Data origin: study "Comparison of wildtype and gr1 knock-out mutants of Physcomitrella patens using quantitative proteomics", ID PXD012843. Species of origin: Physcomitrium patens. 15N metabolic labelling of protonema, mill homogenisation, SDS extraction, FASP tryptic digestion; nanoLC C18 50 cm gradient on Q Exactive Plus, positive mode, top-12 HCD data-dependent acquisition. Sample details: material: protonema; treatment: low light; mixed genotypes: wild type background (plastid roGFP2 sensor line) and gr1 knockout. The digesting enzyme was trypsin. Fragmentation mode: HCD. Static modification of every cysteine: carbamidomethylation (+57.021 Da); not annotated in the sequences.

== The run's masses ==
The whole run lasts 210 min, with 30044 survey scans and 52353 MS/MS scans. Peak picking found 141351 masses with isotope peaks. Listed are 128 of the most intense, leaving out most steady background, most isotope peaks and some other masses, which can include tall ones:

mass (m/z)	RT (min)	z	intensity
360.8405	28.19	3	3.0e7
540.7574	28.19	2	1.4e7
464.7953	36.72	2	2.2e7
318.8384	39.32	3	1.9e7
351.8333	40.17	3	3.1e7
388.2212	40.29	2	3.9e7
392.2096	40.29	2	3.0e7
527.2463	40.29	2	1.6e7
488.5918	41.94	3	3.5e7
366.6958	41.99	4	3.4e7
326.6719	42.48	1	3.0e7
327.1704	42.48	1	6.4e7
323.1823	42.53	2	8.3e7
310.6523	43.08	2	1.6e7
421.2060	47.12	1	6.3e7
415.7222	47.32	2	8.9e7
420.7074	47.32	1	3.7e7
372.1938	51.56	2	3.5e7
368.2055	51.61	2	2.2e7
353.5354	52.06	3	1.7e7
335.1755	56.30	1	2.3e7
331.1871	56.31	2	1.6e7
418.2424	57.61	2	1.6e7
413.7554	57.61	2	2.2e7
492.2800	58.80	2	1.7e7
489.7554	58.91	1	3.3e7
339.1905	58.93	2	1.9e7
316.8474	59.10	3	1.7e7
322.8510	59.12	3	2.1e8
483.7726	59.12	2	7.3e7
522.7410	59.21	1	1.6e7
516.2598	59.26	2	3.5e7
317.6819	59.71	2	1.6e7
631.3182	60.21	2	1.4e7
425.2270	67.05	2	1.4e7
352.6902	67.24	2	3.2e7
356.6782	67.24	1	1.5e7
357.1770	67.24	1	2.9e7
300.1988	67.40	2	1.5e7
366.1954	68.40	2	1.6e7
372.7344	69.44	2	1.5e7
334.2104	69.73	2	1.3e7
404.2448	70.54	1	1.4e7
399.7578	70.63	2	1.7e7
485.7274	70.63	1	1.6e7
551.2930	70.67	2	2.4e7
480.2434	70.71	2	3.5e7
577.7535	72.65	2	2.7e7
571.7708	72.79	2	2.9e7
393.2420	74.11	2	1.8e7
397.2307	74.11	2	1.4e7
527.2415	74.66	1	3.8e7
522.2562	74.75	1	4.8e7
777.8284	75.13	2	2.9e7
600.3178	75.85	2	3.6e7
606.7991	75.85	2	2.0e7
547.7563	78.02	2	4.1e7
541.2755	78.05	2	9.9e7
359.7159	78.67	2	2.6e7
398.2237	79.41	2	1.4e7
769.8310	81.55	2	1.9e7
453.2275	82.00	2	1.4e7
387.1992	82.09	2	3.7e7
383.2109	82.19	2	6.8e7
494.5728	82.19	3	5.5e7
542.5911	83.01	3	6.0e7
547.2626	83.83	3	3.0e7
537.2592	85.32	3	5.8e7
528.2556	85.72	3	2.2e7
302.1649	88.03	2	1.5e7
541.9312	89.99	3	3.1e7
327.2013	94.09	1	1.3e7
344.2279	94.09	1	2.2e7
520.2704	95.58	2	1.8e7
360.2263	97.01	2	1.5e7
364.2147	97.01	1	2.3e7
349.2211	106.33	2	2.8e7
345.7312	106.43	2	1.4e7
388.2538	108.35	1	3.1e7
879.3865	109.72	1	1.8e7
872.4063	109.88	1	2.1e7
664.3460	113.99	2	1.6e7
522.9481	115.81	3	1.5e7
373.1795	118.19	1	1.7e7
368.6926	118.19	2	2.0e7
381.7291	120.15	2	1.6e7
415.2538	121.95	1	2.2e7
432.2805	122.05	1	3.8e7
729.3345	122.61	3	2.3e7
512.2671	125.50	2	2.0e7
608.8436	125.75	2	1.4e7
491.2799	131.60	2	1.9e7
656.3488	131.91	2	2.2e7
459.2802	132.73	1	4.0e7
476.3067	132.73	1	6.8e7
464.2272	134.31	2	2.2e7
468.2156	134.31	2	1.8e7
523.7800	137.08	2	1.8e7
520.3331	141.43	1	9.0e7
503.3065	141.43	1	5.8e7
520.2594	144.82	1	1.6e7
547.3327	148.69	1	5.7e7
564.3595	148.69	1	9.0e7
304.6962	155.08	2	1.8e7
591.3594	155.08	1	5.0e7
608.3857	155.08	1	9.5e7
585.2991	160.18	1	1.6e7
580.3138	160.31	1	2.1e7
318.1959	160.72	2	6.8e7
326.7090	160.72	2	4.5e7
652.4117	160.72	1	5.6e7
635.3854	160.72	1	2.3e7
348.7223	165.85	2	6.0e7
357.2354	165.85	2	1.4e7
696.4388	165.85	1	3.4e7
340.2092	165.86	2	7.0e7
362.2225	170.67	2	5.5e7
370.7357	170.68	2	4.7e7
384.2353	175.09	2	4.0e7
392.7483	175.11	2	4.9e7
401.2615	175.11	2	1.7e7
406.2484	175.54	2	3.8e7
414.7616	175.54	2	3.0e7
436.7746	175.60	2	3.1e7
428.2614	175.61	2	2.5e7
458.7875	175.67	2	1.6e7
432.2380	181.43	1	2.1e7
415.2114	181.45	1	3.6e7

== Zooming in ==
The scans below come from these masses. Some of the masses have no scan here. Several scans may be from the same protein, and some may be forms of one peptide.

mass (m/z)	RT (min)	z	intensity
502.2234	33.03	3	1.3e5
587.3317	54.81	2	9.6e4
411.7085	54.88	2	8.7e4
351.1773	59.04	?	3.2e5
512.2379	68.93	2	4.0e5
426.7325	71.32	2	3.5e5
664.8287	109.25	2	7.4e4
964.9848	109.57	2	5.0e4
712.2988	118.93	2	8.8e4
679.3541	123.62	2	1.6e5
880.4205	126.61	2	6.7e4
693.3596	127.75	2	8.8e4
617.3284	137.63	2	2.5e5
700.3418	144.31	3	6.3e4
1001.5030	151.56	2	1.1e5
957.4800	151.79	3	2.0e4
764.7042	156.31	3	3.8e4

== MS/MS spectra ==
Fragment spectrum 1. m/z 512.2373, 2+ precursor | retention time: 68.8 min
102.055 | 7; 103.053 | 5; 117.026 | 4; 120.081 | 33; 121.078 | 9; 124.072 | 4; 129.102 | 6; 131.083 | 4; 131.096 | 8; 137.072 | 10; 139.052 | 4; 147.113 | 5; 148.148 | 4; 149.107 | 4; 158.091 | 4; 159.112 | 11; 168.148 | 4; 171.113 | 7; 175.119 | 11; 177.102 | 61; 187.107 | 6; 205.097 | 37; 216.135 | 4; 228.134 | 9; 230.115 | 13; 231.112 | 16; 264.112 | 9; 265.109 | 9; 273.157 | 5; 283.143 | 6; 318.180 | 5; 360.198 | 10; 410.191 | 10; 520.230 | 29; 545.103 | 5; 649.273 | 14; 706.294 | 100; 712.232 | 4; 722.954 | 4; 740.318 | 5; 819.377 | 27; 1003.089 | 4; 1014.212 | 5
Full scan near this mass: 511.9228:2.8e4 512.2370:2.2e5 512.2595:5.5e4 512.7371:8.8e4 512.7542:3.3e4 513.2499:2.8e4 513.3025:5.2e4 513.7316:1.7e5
Identified fragments:
- immonium E, 102.055
- immonium F, 120.081
- y1-17, 158.091
- internal LG, 171.113
- y1, 175.119
- a2, 177.102
- b2, 205.097
- b3, 318.180
- y3, 360.198
- y7^2, 410.191
- y4, 520.230
- y5, 649.273
- y6, 706.294
- y7, 819.377
First choice: GFLGECGQR
Certainty: 99%
Protein: Aminotransferase class I/classII large domain-containing protein (LOC112293257, A9TW32)

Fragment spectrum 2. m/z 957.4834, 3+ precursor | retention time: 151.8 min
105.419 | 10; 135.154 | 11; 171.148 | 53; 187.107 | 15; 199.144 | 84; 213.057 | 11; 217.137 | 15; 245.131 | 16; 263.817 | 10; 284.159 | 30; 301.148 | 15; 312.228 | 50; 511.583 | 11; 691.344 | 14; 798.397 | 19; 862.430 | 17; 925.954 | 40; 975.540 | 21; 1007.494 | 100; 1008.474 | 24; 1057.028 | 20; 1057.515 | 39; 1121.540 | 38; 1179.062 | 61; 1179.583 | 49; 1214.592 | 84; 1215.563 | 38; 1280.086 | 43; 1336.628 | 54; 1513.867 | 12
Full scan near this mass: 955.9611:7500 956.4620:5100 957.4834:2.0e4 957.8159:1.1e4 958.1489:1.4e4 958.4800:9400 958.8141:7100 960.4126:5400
Identified fragments:
- a2, 171.148
- b2, 199.144
- internal LM-28, 217.137
- internal LM, 245.131
- b3, 312.228
- y11^2, 691.344
- y15^2, 925.954
- y8, 975.540
- y16^2, 1007.494
- y17^2, 1057.028
- y18^2, 1121.540
- y19^2, 1179.062
- y20^2, 1214.592
- y21^2, 1280.086
- y22^2, 1336.628
First choice: VVLMADEVYQQNVYQDERPFISAR
Certainty: 90%
Protein: a variant or close relative of Aminotransferase class I/classII large domain-containing protein (LOC112293257, A9TW32)

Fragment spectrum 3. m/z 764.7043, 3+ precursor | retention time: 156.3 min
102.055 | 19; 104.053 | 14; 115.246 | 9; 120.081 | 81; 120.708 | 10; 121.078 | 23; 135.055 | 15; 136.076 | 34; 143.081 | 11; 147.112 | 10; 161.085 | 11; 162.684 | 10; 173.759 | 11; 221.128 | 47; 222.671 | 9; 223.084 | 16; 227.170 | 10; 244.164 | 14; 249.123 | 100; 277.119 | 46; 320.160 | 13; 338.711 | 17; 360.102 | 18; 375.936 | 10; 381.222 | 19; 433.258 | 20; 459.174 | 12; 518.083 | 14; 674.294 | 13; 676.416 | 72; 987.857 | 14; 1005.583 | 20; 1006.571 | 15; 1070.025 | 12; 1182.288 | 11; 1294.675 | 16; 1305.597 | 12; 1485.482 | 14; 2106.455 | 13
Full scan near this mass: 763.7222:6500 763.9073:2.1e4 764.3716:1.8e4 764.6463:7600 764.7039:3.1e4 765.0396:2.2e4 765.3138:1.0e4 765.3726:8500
Identified fragments:
- immonium E, 102.055
- immonium M, 104.053
- immonium F, 120.081
- immonium Y, 136.076
- y1, 147.112
- y2, 244.164
- a2, 249.123
- b2, 277.119
- internal VYG, 320.160
- y6^2, 338.711
- internal DDE, 360.102
- y3, 381.222
- internal PVVH, 433.258
- internal EVDD, 459.174
- y6, 676.416
- y9, 1005.583
- y12, 1294.675
First choice: FEVDDEVYGMTSEIPVVHPK as its M+1 isotope
Certainty: 90%
Protein: Enoyl reductase (ER) domain-containing protein (LOC112279286, A0A7I4DHT4)

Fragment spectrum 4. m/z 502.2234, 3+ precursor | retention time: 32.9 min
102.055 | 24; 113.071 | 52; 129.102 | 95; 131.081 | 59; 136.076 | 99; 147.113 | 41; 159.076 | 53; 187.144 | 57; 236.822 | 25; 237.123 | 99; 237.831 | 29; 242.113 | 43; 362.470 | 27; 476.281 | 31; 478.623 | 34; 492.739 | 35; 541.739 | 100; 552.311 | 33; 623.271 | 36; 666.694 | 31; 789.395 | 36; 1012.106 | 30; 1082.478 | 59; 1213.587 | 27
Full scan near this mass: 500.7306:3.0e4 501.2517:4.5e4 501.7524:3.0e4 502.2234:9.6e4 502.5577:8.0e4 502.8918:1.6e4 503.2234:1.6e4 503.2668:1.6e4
Identified fragments:
- immonium E, 102.055
- y1-18, 129.102
- a2, 131.081
- immonium Y, 136.076
- y1, 147.113
- b2, 159.076
- b3-18, 242.113
- y10^2, 541.739
- y5, 552.311
- y11^2, 623.271
- y10, 1082.478
First choice: ASTYGDDNEGGYKK
Certainty: 90%
Protein: Uncharacterized protein (LOC112283797, A0A2K1KE26)

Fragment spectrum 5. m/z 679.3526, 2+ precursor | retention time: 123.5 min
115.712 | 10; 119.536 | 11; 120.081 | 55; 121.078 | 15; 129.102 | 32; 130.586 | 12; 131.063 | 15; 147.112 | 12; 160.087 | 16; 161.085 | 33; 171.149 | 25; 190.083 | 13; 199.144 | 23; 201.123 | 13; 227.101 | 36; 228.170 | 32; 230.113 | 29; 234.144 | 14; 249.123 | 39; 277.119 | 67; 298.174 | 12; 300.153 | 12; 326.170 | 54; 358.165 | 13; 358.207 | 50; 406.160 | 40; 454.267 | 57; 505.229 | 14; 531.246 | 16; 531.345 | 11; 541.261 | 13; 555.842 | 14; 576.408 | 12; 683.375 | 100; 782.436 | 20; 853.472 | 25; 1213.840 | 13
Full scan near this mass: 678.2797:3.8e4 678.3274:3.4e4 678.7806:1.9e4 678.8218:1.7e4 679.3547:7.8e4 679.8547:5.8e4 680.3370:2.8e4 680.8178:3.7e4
Identified fragments:
- immonium F, 120.081
- internal PE, 227.101
- internal VK, 228.170
- y2, 230.113
- a2, 249.123
- b2, 277.119
- internal EVA, 300.153
- internal VPE, 326.170
- y3, 358.207
- b3, 406.160
- internal PEVK, 454.267
- b4, 505.229
- y6, 683.375
- y7, 782.436
- y8, 853.472
First choice: FEEVAVPEVKPN
Certainty: 99%
Protein: Enoyl reductase (ER) domain-containing protein (LOC112279286, A0A7I4DHT4)

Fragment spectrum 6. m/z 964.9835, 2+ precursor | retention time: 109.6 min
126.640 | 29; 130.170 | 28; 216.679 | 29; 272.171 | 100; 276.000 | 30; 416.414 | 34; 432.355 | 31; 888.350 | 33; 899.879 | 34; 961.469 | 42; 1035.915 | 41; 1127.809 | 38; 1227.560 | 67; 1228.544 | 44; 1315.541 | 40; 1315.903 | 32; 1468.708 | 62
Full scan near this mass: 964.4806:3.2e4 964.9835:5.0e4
Identified fragments:
- y2, 272.171
- y8, 961.469
- y10, 1227.560
- y13, 1468.708
First choice: TSATVGAIHENAEVFEPR as its M+1 isotope
Certainty: 60%
Protein: Phosphate transporter (LOC112275027, A0A2K1IPB6), if the peptide is right

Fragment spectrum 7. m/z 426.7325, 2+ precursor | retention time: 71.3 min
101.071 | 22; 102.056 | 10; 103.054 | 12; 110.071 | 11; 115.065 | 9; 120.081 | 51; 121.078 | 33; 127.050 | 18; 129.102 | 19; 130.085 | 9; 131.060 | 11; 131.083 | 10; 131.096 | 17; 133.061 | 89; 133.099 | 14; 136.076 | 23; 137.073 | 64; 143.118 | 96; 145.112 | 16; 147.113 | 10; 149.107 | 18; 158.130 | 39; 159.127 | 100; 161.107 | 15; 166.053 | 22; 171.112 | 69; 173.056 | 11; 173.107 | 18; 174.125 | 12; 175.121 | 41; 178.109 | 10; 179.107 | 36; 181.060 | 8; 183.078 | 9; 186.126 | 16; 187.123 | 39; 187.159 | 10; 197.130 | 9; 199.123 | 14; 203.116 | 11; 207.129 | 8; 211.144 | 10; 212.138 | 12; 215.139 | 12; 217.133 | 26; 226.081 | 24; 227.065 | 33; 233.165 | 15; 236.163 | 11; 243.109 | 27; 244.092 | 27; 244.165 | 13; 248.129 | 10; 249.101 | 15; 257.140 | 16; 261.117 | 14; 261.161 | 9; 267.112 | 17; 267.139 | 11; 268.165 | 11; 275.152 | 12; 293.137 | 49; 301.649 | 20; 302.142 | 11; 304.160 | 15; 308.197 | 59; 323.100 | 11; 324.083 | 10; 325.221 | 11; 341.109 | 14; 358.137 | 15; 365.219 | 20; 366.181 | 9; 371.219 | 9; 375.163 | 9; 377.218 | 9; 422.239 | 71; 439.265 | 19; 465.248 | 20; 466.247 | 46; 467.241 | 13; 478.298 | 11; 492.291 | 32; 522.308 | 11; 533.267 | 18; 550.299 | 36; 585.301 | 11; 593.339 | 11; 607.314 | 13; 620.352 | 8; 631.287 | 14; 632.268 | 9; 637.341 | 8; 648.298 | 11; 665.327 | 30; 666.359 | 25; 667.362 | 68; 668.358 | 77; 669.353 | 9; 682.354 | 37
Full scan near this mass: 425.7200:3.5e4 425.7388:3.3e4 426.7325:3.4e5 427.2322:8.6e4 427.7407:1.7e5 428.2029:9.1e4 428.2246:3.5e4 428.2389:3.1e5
Identified fragments:
- immonium Q, 101.071
- y1, 133.061
- a2, 143.118
- b2, 171.112
- y2-18, 243.109
- y2-17, 244.092
- y2, 261.117
- b3, 268.165
- y3-17, 358.137
- b4, 365.219
- y3, 375.163
- b5, 478.298
- y5, 585.301
- y6-17, 665.327
- y6, 682.354
First choice: VAPPLNQN
Certainty: 98%
Protein: Phosphate transporter (LOC112275027, A0A2K1IPB6)

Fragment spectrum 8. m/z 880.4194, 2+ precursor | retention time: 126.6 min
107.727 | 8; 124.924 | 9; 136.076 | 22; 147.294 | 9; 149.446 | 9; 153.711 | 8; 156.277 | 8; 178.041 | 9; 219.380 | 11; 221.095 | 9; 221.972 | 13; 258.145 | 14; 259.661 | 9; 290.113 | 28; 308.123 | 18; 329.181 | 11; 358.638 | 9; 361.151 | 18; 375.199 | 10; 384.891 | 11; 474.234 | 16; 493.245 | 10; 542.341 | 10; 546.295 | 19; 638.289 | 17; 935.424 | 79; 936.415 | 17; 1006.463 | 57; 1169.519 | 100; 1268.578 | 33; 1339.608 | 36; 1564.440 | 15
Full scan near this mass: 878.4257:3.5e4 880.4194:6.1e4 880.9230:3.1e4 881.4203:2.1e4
Identified fragments:
- immonium Y, 136.076
- b2, 221.095
- internal GSI, 258.145
- b3-18, 290.113
- b3, 308.123
- internal GSIA, 329.181
- b5-18, 474.234
- y6, 638.289
- y9, 935.424
- y10, 1006.463
- y11, 1169.519
- y12, 1268.578
- y13, 1339.608
First choice: YGSIAVYAPAEGGYEGR
Certainty: 99%
Protein: NAD(P)H-quinone oxidoreductase subunit N, chloroplastic (LOC112279941, A0A2K1KUL0)

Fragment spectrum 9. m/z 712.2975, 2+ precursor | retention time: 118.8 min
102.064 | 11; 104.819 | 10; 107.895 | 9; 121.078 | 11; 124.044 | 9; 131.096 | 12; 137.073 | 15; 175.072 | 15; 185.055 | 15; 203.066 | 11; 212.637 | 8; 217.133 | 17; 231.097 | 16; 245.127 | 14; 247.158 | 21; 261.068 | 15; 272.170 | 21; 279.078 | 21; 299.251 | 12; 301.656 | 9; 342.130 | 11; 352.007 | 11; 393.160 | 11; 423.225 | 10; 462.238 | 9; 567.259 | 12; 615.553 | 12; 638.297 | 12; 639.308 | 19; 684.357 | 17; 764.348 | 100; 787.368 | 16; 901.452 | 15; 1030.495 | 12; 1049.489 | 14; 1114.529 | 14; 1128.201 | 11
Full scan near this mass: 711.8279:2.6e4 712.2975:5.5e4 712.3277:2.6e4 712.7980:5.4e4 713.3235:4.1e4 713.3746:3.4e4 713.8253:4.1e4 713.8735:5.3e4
Identified fragments:
- a2, 175.072
- b2-18, 185.055
- b2, 203.066
- internal PDE, 342.130
- y3, 423.225
- y6, 764.348
- y9, 1049.489
First choice: DSDGDGIPDEFEK
Certainty: 90%
Protein: Uncharacterized protein (LOC112283797, A0A2K1KE26)

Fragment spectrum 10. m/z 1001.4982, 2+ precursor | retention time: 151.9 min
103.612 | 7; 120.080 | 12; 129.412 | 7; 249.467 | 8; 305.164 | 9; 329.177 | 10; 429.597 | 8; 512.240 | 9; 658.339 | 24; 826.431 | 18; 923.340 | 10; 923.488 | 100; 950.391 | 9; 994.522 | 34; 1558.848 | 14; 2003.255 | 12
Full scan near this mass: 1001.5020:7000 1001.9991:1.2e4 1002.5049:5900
Identified fragments:
- immonium F, 120.080
- y3-18, 329.177
- y6, 658.339
- y8, 826.431
- y9, 923.488
- y10, 994.522
First choice: LFDSNGNFIAPPAPDVEAK
Certainty: 60%
Protein: Phosphate transporter (LOC112275027, A0A2K1IPB6), if the peptide is right

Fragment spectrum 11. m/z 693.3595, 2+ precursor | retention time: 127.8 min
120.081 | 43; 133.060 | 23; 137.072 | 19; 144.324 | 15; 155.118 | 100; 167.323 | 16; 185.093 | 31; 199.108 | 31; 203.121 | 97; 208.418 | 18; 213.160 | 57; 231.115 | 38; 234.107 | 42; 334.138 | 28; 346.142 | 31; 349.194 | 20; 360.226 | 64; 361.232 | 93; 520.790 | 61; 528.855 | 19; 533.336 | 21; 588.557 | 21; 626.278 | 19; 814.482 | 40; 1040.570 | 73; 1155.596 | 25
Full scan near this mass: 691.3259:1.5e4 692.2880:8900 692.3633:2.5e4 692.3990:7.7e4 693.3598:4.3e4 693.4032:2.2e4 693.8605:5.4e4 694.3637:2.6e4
Identified fragments:
- a2, 203.121
- b2, 231.115
- b3, 346.142
- y3, 360.226
- y9^2, 520.790
- y7, 814.482
- y9, 1040.570
- y10, 1155.596
First choice: VMDPENLNLNVK
Certainty: 90%
Protein: a variant or close relative of Aminotransferase class I/classII large domain-containing protein (LOC112293257, A9TW32)

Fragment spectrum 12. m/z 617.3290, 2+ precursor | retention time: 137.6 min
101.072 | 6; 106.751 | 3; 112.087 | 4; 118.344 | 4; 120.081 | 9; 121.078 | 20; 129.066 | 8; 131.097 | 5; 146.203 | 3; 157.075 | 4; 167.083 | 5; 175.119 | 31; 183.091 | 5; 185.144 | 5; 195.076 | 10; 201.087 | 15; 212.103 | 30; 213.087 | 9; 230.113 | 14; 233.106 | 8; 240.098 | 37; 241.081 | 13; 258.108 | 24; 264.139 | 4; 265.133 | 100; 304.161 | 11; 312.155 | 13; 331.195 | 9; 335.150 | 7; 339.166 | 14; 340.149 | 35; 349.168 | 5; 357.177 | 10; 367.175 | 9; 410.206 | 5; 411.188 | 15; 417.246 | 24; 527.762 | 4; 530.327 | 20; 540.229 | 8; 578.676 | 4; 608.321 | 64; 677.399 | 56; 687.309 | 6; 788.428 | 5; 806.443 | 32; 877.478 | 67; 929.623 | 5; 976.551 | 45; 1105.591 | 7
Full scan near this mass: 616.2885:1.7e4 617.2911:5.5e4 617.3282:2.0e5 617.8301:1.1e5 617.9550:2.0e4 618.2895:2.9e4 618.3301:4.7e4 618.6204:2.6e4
Identified fragments:
- a1, 101.072
- immonium R-17, 112.087
- immonium F, 120.081
- y1, 175.119
- internal AE, 201.087
- a2, 230.113
- b2-18, 240.098
- b2-17, 241.081
- b2, 258.108
- y2, 304.161
- b3-18, 339.166
- b3-17, 340.149
- b3, 357.177
- b4-18, 410.206
- b4-17, 411.188
- y3, 417.246
- y4, 530.327
- b5-17, 540.229
- parent-18^2, 608.321
- y5, 677.399
- y6-18, 788.428
- y6, 806.443
- y7, 877.478
- y8, 976.551
- y9, 1105.591
First choice: QEVAEFILER
Certainty: 99%
Protein: a variant or close relative of Aminotransferase class I/classII large domain-containing protein (LOC112293257, A9TW32)

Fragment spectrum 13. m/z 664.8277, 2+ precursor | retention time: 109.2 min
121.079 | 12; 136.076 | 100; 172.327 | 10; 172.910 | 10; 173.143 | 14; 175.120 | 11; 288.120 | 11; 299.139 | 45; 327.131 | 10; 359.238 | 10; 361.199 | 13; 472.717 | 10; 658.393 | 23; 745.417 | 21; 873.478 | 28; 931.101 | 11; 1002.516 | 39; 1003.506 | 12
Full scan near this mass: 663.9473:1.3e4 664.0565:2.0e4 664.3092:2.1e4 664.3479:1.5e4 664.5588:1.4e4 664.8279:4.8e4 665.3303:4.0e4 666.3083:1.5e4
Identified fragments:
- immonium Y, 136.076
- y1, 175.120
- a2, 299.139
- b2, 327.131
- y3, 359.238
- y6, 658.393
- y7, 745.417
- y8, 873.478
- y9, 1002.516
First choice: YYEQSGLEALR
Certainty: 99%
Protein: Red chlorophyll catabolite reductase (LOC112292462, A0A2K1JBT6)

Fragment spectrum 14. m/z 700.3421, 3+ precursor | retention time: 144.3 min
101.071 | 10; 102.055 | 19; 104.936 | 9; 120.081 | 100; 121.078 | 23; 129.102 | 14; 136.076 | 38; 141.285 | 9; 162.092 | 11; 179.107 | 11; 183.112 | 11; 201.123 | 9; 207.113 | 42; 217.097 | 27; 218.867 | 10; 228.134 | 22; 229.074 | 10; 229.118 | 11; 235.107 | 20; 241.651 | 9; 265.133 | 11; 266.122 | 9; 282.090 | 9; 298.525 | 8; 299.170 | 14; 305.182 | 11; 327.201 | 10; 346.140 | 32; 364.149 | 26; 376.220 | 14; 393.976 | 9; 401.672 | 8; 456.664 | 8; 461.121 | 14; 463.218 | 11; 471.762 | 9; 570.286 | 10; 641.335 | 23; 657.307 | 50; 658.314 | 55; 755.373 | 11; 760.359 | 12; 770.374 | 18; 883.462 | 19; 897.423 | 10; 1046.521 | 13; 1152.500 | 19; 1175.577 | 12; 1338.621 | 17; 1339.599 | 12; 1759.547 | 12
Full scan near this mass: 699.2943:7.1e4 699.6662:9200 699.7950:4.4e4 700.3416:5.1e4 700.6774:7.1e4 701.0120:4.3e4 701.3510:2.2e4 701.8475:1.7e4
Identified fragments:
- immonium Q, 101.071
- immonium E, 102.055
- immonium F, 120.081
- y1-18, 129.102
- immonium Y, 136.076
- internal EV-28, 201.123
- a2, 207.113
- b2-18, 217.097
- internal VQ, 228.134
- internal EV, 229.118
- b2, 235.107
- internal AGH, 266.122
- internal VQA, 299.170
- y3, 305.182
- internal VVQ, 327.201
- b3-18, 346.140
- b3, 364.149
- y4, 376.220
- b4, 463.218
- y7, 641.335
- y14-18^2, 760.359
- y8, 770.374
- y9, 883.462
- y10, 1046.521
- y11, 1175.577
- y12, 1338.621
First choice: FSEVVQAYEYLEAGHATGK
Certainty: 99%
Protein: Enoyl reductase (ER) domain-containing protein (LOC112279286, A0A7I4DHT4)

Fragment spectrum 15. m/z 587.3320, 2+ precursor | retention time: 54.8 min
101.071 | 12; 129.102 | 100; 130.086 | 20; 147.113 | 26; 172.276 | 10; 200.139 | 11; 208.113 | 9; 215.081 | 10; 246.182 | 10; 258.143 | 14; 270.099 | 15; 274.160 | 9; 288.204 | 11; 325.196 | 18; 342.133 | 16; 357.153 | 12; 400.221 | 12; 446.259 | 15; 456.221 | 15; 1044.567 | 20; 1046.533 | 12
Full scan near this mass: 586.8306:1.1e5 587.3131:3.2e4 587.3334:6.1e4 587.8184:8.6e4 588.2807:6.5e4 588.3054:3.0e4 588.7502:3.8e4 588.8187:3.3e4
Identified fragments:
- y1-18, 129.102
- y1-17, 130.086
- y1, 147.113
- b2, 200.139
- y2, 246.182
- b4, 400.221
- y4, 446.259
- y10, 1044.567
First choice: KAAEEVVAEVK as its M+1 isotope
Certainty: 99%
Protein: Uncharacterized protein (LOC112283477, A0A2K1KGV3)

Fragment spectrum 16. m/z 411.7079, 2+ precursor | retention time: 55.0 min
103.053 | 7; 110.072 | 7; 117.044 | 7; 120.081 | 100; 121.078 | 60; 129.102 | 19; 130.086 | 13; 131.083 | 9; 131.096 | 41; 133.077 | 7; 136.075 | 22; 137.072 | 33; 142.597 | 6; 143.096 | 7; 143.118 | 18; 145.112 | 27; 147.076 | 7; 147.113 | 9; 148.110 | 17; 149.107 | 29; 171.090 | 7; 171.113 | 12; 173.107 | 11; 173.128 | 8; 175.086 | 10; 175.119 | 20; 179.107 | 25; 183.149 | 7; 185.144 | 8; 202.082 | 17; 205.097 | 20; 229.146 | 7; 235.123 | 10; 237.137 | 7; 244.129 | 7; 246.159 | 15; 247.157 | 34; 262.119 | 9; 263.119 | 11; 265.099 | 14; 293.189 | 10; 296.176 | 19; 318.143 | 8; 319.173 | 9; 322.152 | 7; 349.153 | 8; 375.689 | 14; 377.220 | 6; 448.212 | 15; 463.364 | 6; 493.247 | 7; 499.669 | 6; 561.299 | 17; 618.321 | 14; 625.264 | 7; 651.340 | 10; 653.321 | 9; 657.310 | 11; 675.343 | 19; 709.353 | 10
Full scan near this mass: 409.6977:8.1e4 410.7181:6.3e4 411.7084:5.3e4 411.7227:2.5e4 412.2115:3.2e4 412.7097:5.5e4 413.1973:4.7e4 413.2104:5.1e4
Identified fragments:
- immonium F, 120.081
- y1, 175.119
- b2, 205.097
- b3, 262.119
- y3, 319.173
- y4, 448.212
- y5, 561.299
- y6, 618.321
- y7, 675.343
First choice: FGGIEGSR
Certainty: 99%
Protein: Protein-lysine N-methyltransferase PHYPA_020227 (LOC112291977, A0A2K1JEI9)

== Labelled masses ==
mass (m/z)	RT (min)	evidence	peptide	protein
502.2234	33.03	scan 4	ASTYGDDNEGGYKK	Uncharacterized protein (A0A2K1KE26)
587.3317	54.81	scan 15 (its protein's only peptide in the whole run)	KAAEEVVAEVK as its M+1 isotope	Uncharacterized protein (A0A2K1KGV3) (rests on one peptide)
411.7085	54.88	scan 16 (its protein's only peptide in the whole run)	FGGIEGSR	Protein-lysine N-methyltransferase PHYPA_020227 (A0A2K1JEI9) (rests on one peptide)
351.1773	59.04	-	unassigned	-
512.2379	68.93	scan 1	GFLGECGQR	Aminotransferase class I/classII large domain-containing protein (A9TW32)
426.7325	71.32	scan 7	VAPPLNQN	Phosphate transporter (A0A2K1IPB6)
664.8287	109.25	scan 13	YYEQSGLEALR	Red chlorophyll catabolite reductase (A0A2K1JBT6)
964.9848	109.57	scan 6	TSATVGAIHENAEVFEPR as its M+1 isotope (uncertain)	Phosphate transporter (A0A2K1IPB6), if the peptide is right
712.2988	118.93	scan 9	DSDGDGIPDEFEK	Uncharacterized protein (A0A2K1KE26)
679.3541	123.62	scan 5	FEEVAVPEVKPN	Enoyl reductase (ER) domain-containing protein (A0A7I4DHT4)
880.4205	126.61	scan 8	YGSIAVYAPAEGGYEGR	NAD(P)H-quinone oxidoreductase subunit N, chloroplastic (A0A2K1KUL0)
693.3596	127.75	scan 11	VMDPENLNLNVK	a variant or close relative of Aminotransferase class I/classII large domain-containing protein (A9TW32)
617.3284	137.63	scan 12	QEVAEFILER	a variant or close relative of Aminotransferase class I/classII large domain-containing protein (A9TW32)
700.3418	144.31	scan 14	FSEVVQAYEYLEAGHATGK	Enoyl reductase (ER) domain-containing protein (A0A7I4DHT4)
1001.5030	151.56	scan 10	LFDSNGNFIAPPAPDVEAK (uncertain)	Phosphate transporter (A0A2K1IPB6), if the peptide is right
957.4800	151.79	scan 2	VVLMADEVYQQNVYQDERPFISAR	a variant or close relative of Aminotransferase class I/classII large domain-containing protein (A9TW32)
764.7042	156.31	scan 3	FEVDDEVYGMTSEIPVVHPK as its M+1 isotope	Enoyl reductase (ER) domain-containing protein (A0A7I4DHT4)

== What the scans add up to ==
- Scans 1, 2, 11 and 12: 4 peptides of Aminotransferase class I/classII large domain-containing protein (LOC112293257, A9TW32) or of its close relatives.
- Scans 3, 5 and 14: 3 peptides of Enoyl reductase (ER) domain-containing protein (LOC112279286, A0A7I4DHT4). These scans cover residues 167-178, 230-249 and 432-450 of its 457 residues.
- Scans 4 and 9: 2 peptides of Uncharacterized protein (LOC112283797, A0A2K1KE26). These scans cover residues 25-38 and 85-97 of its 239 residues.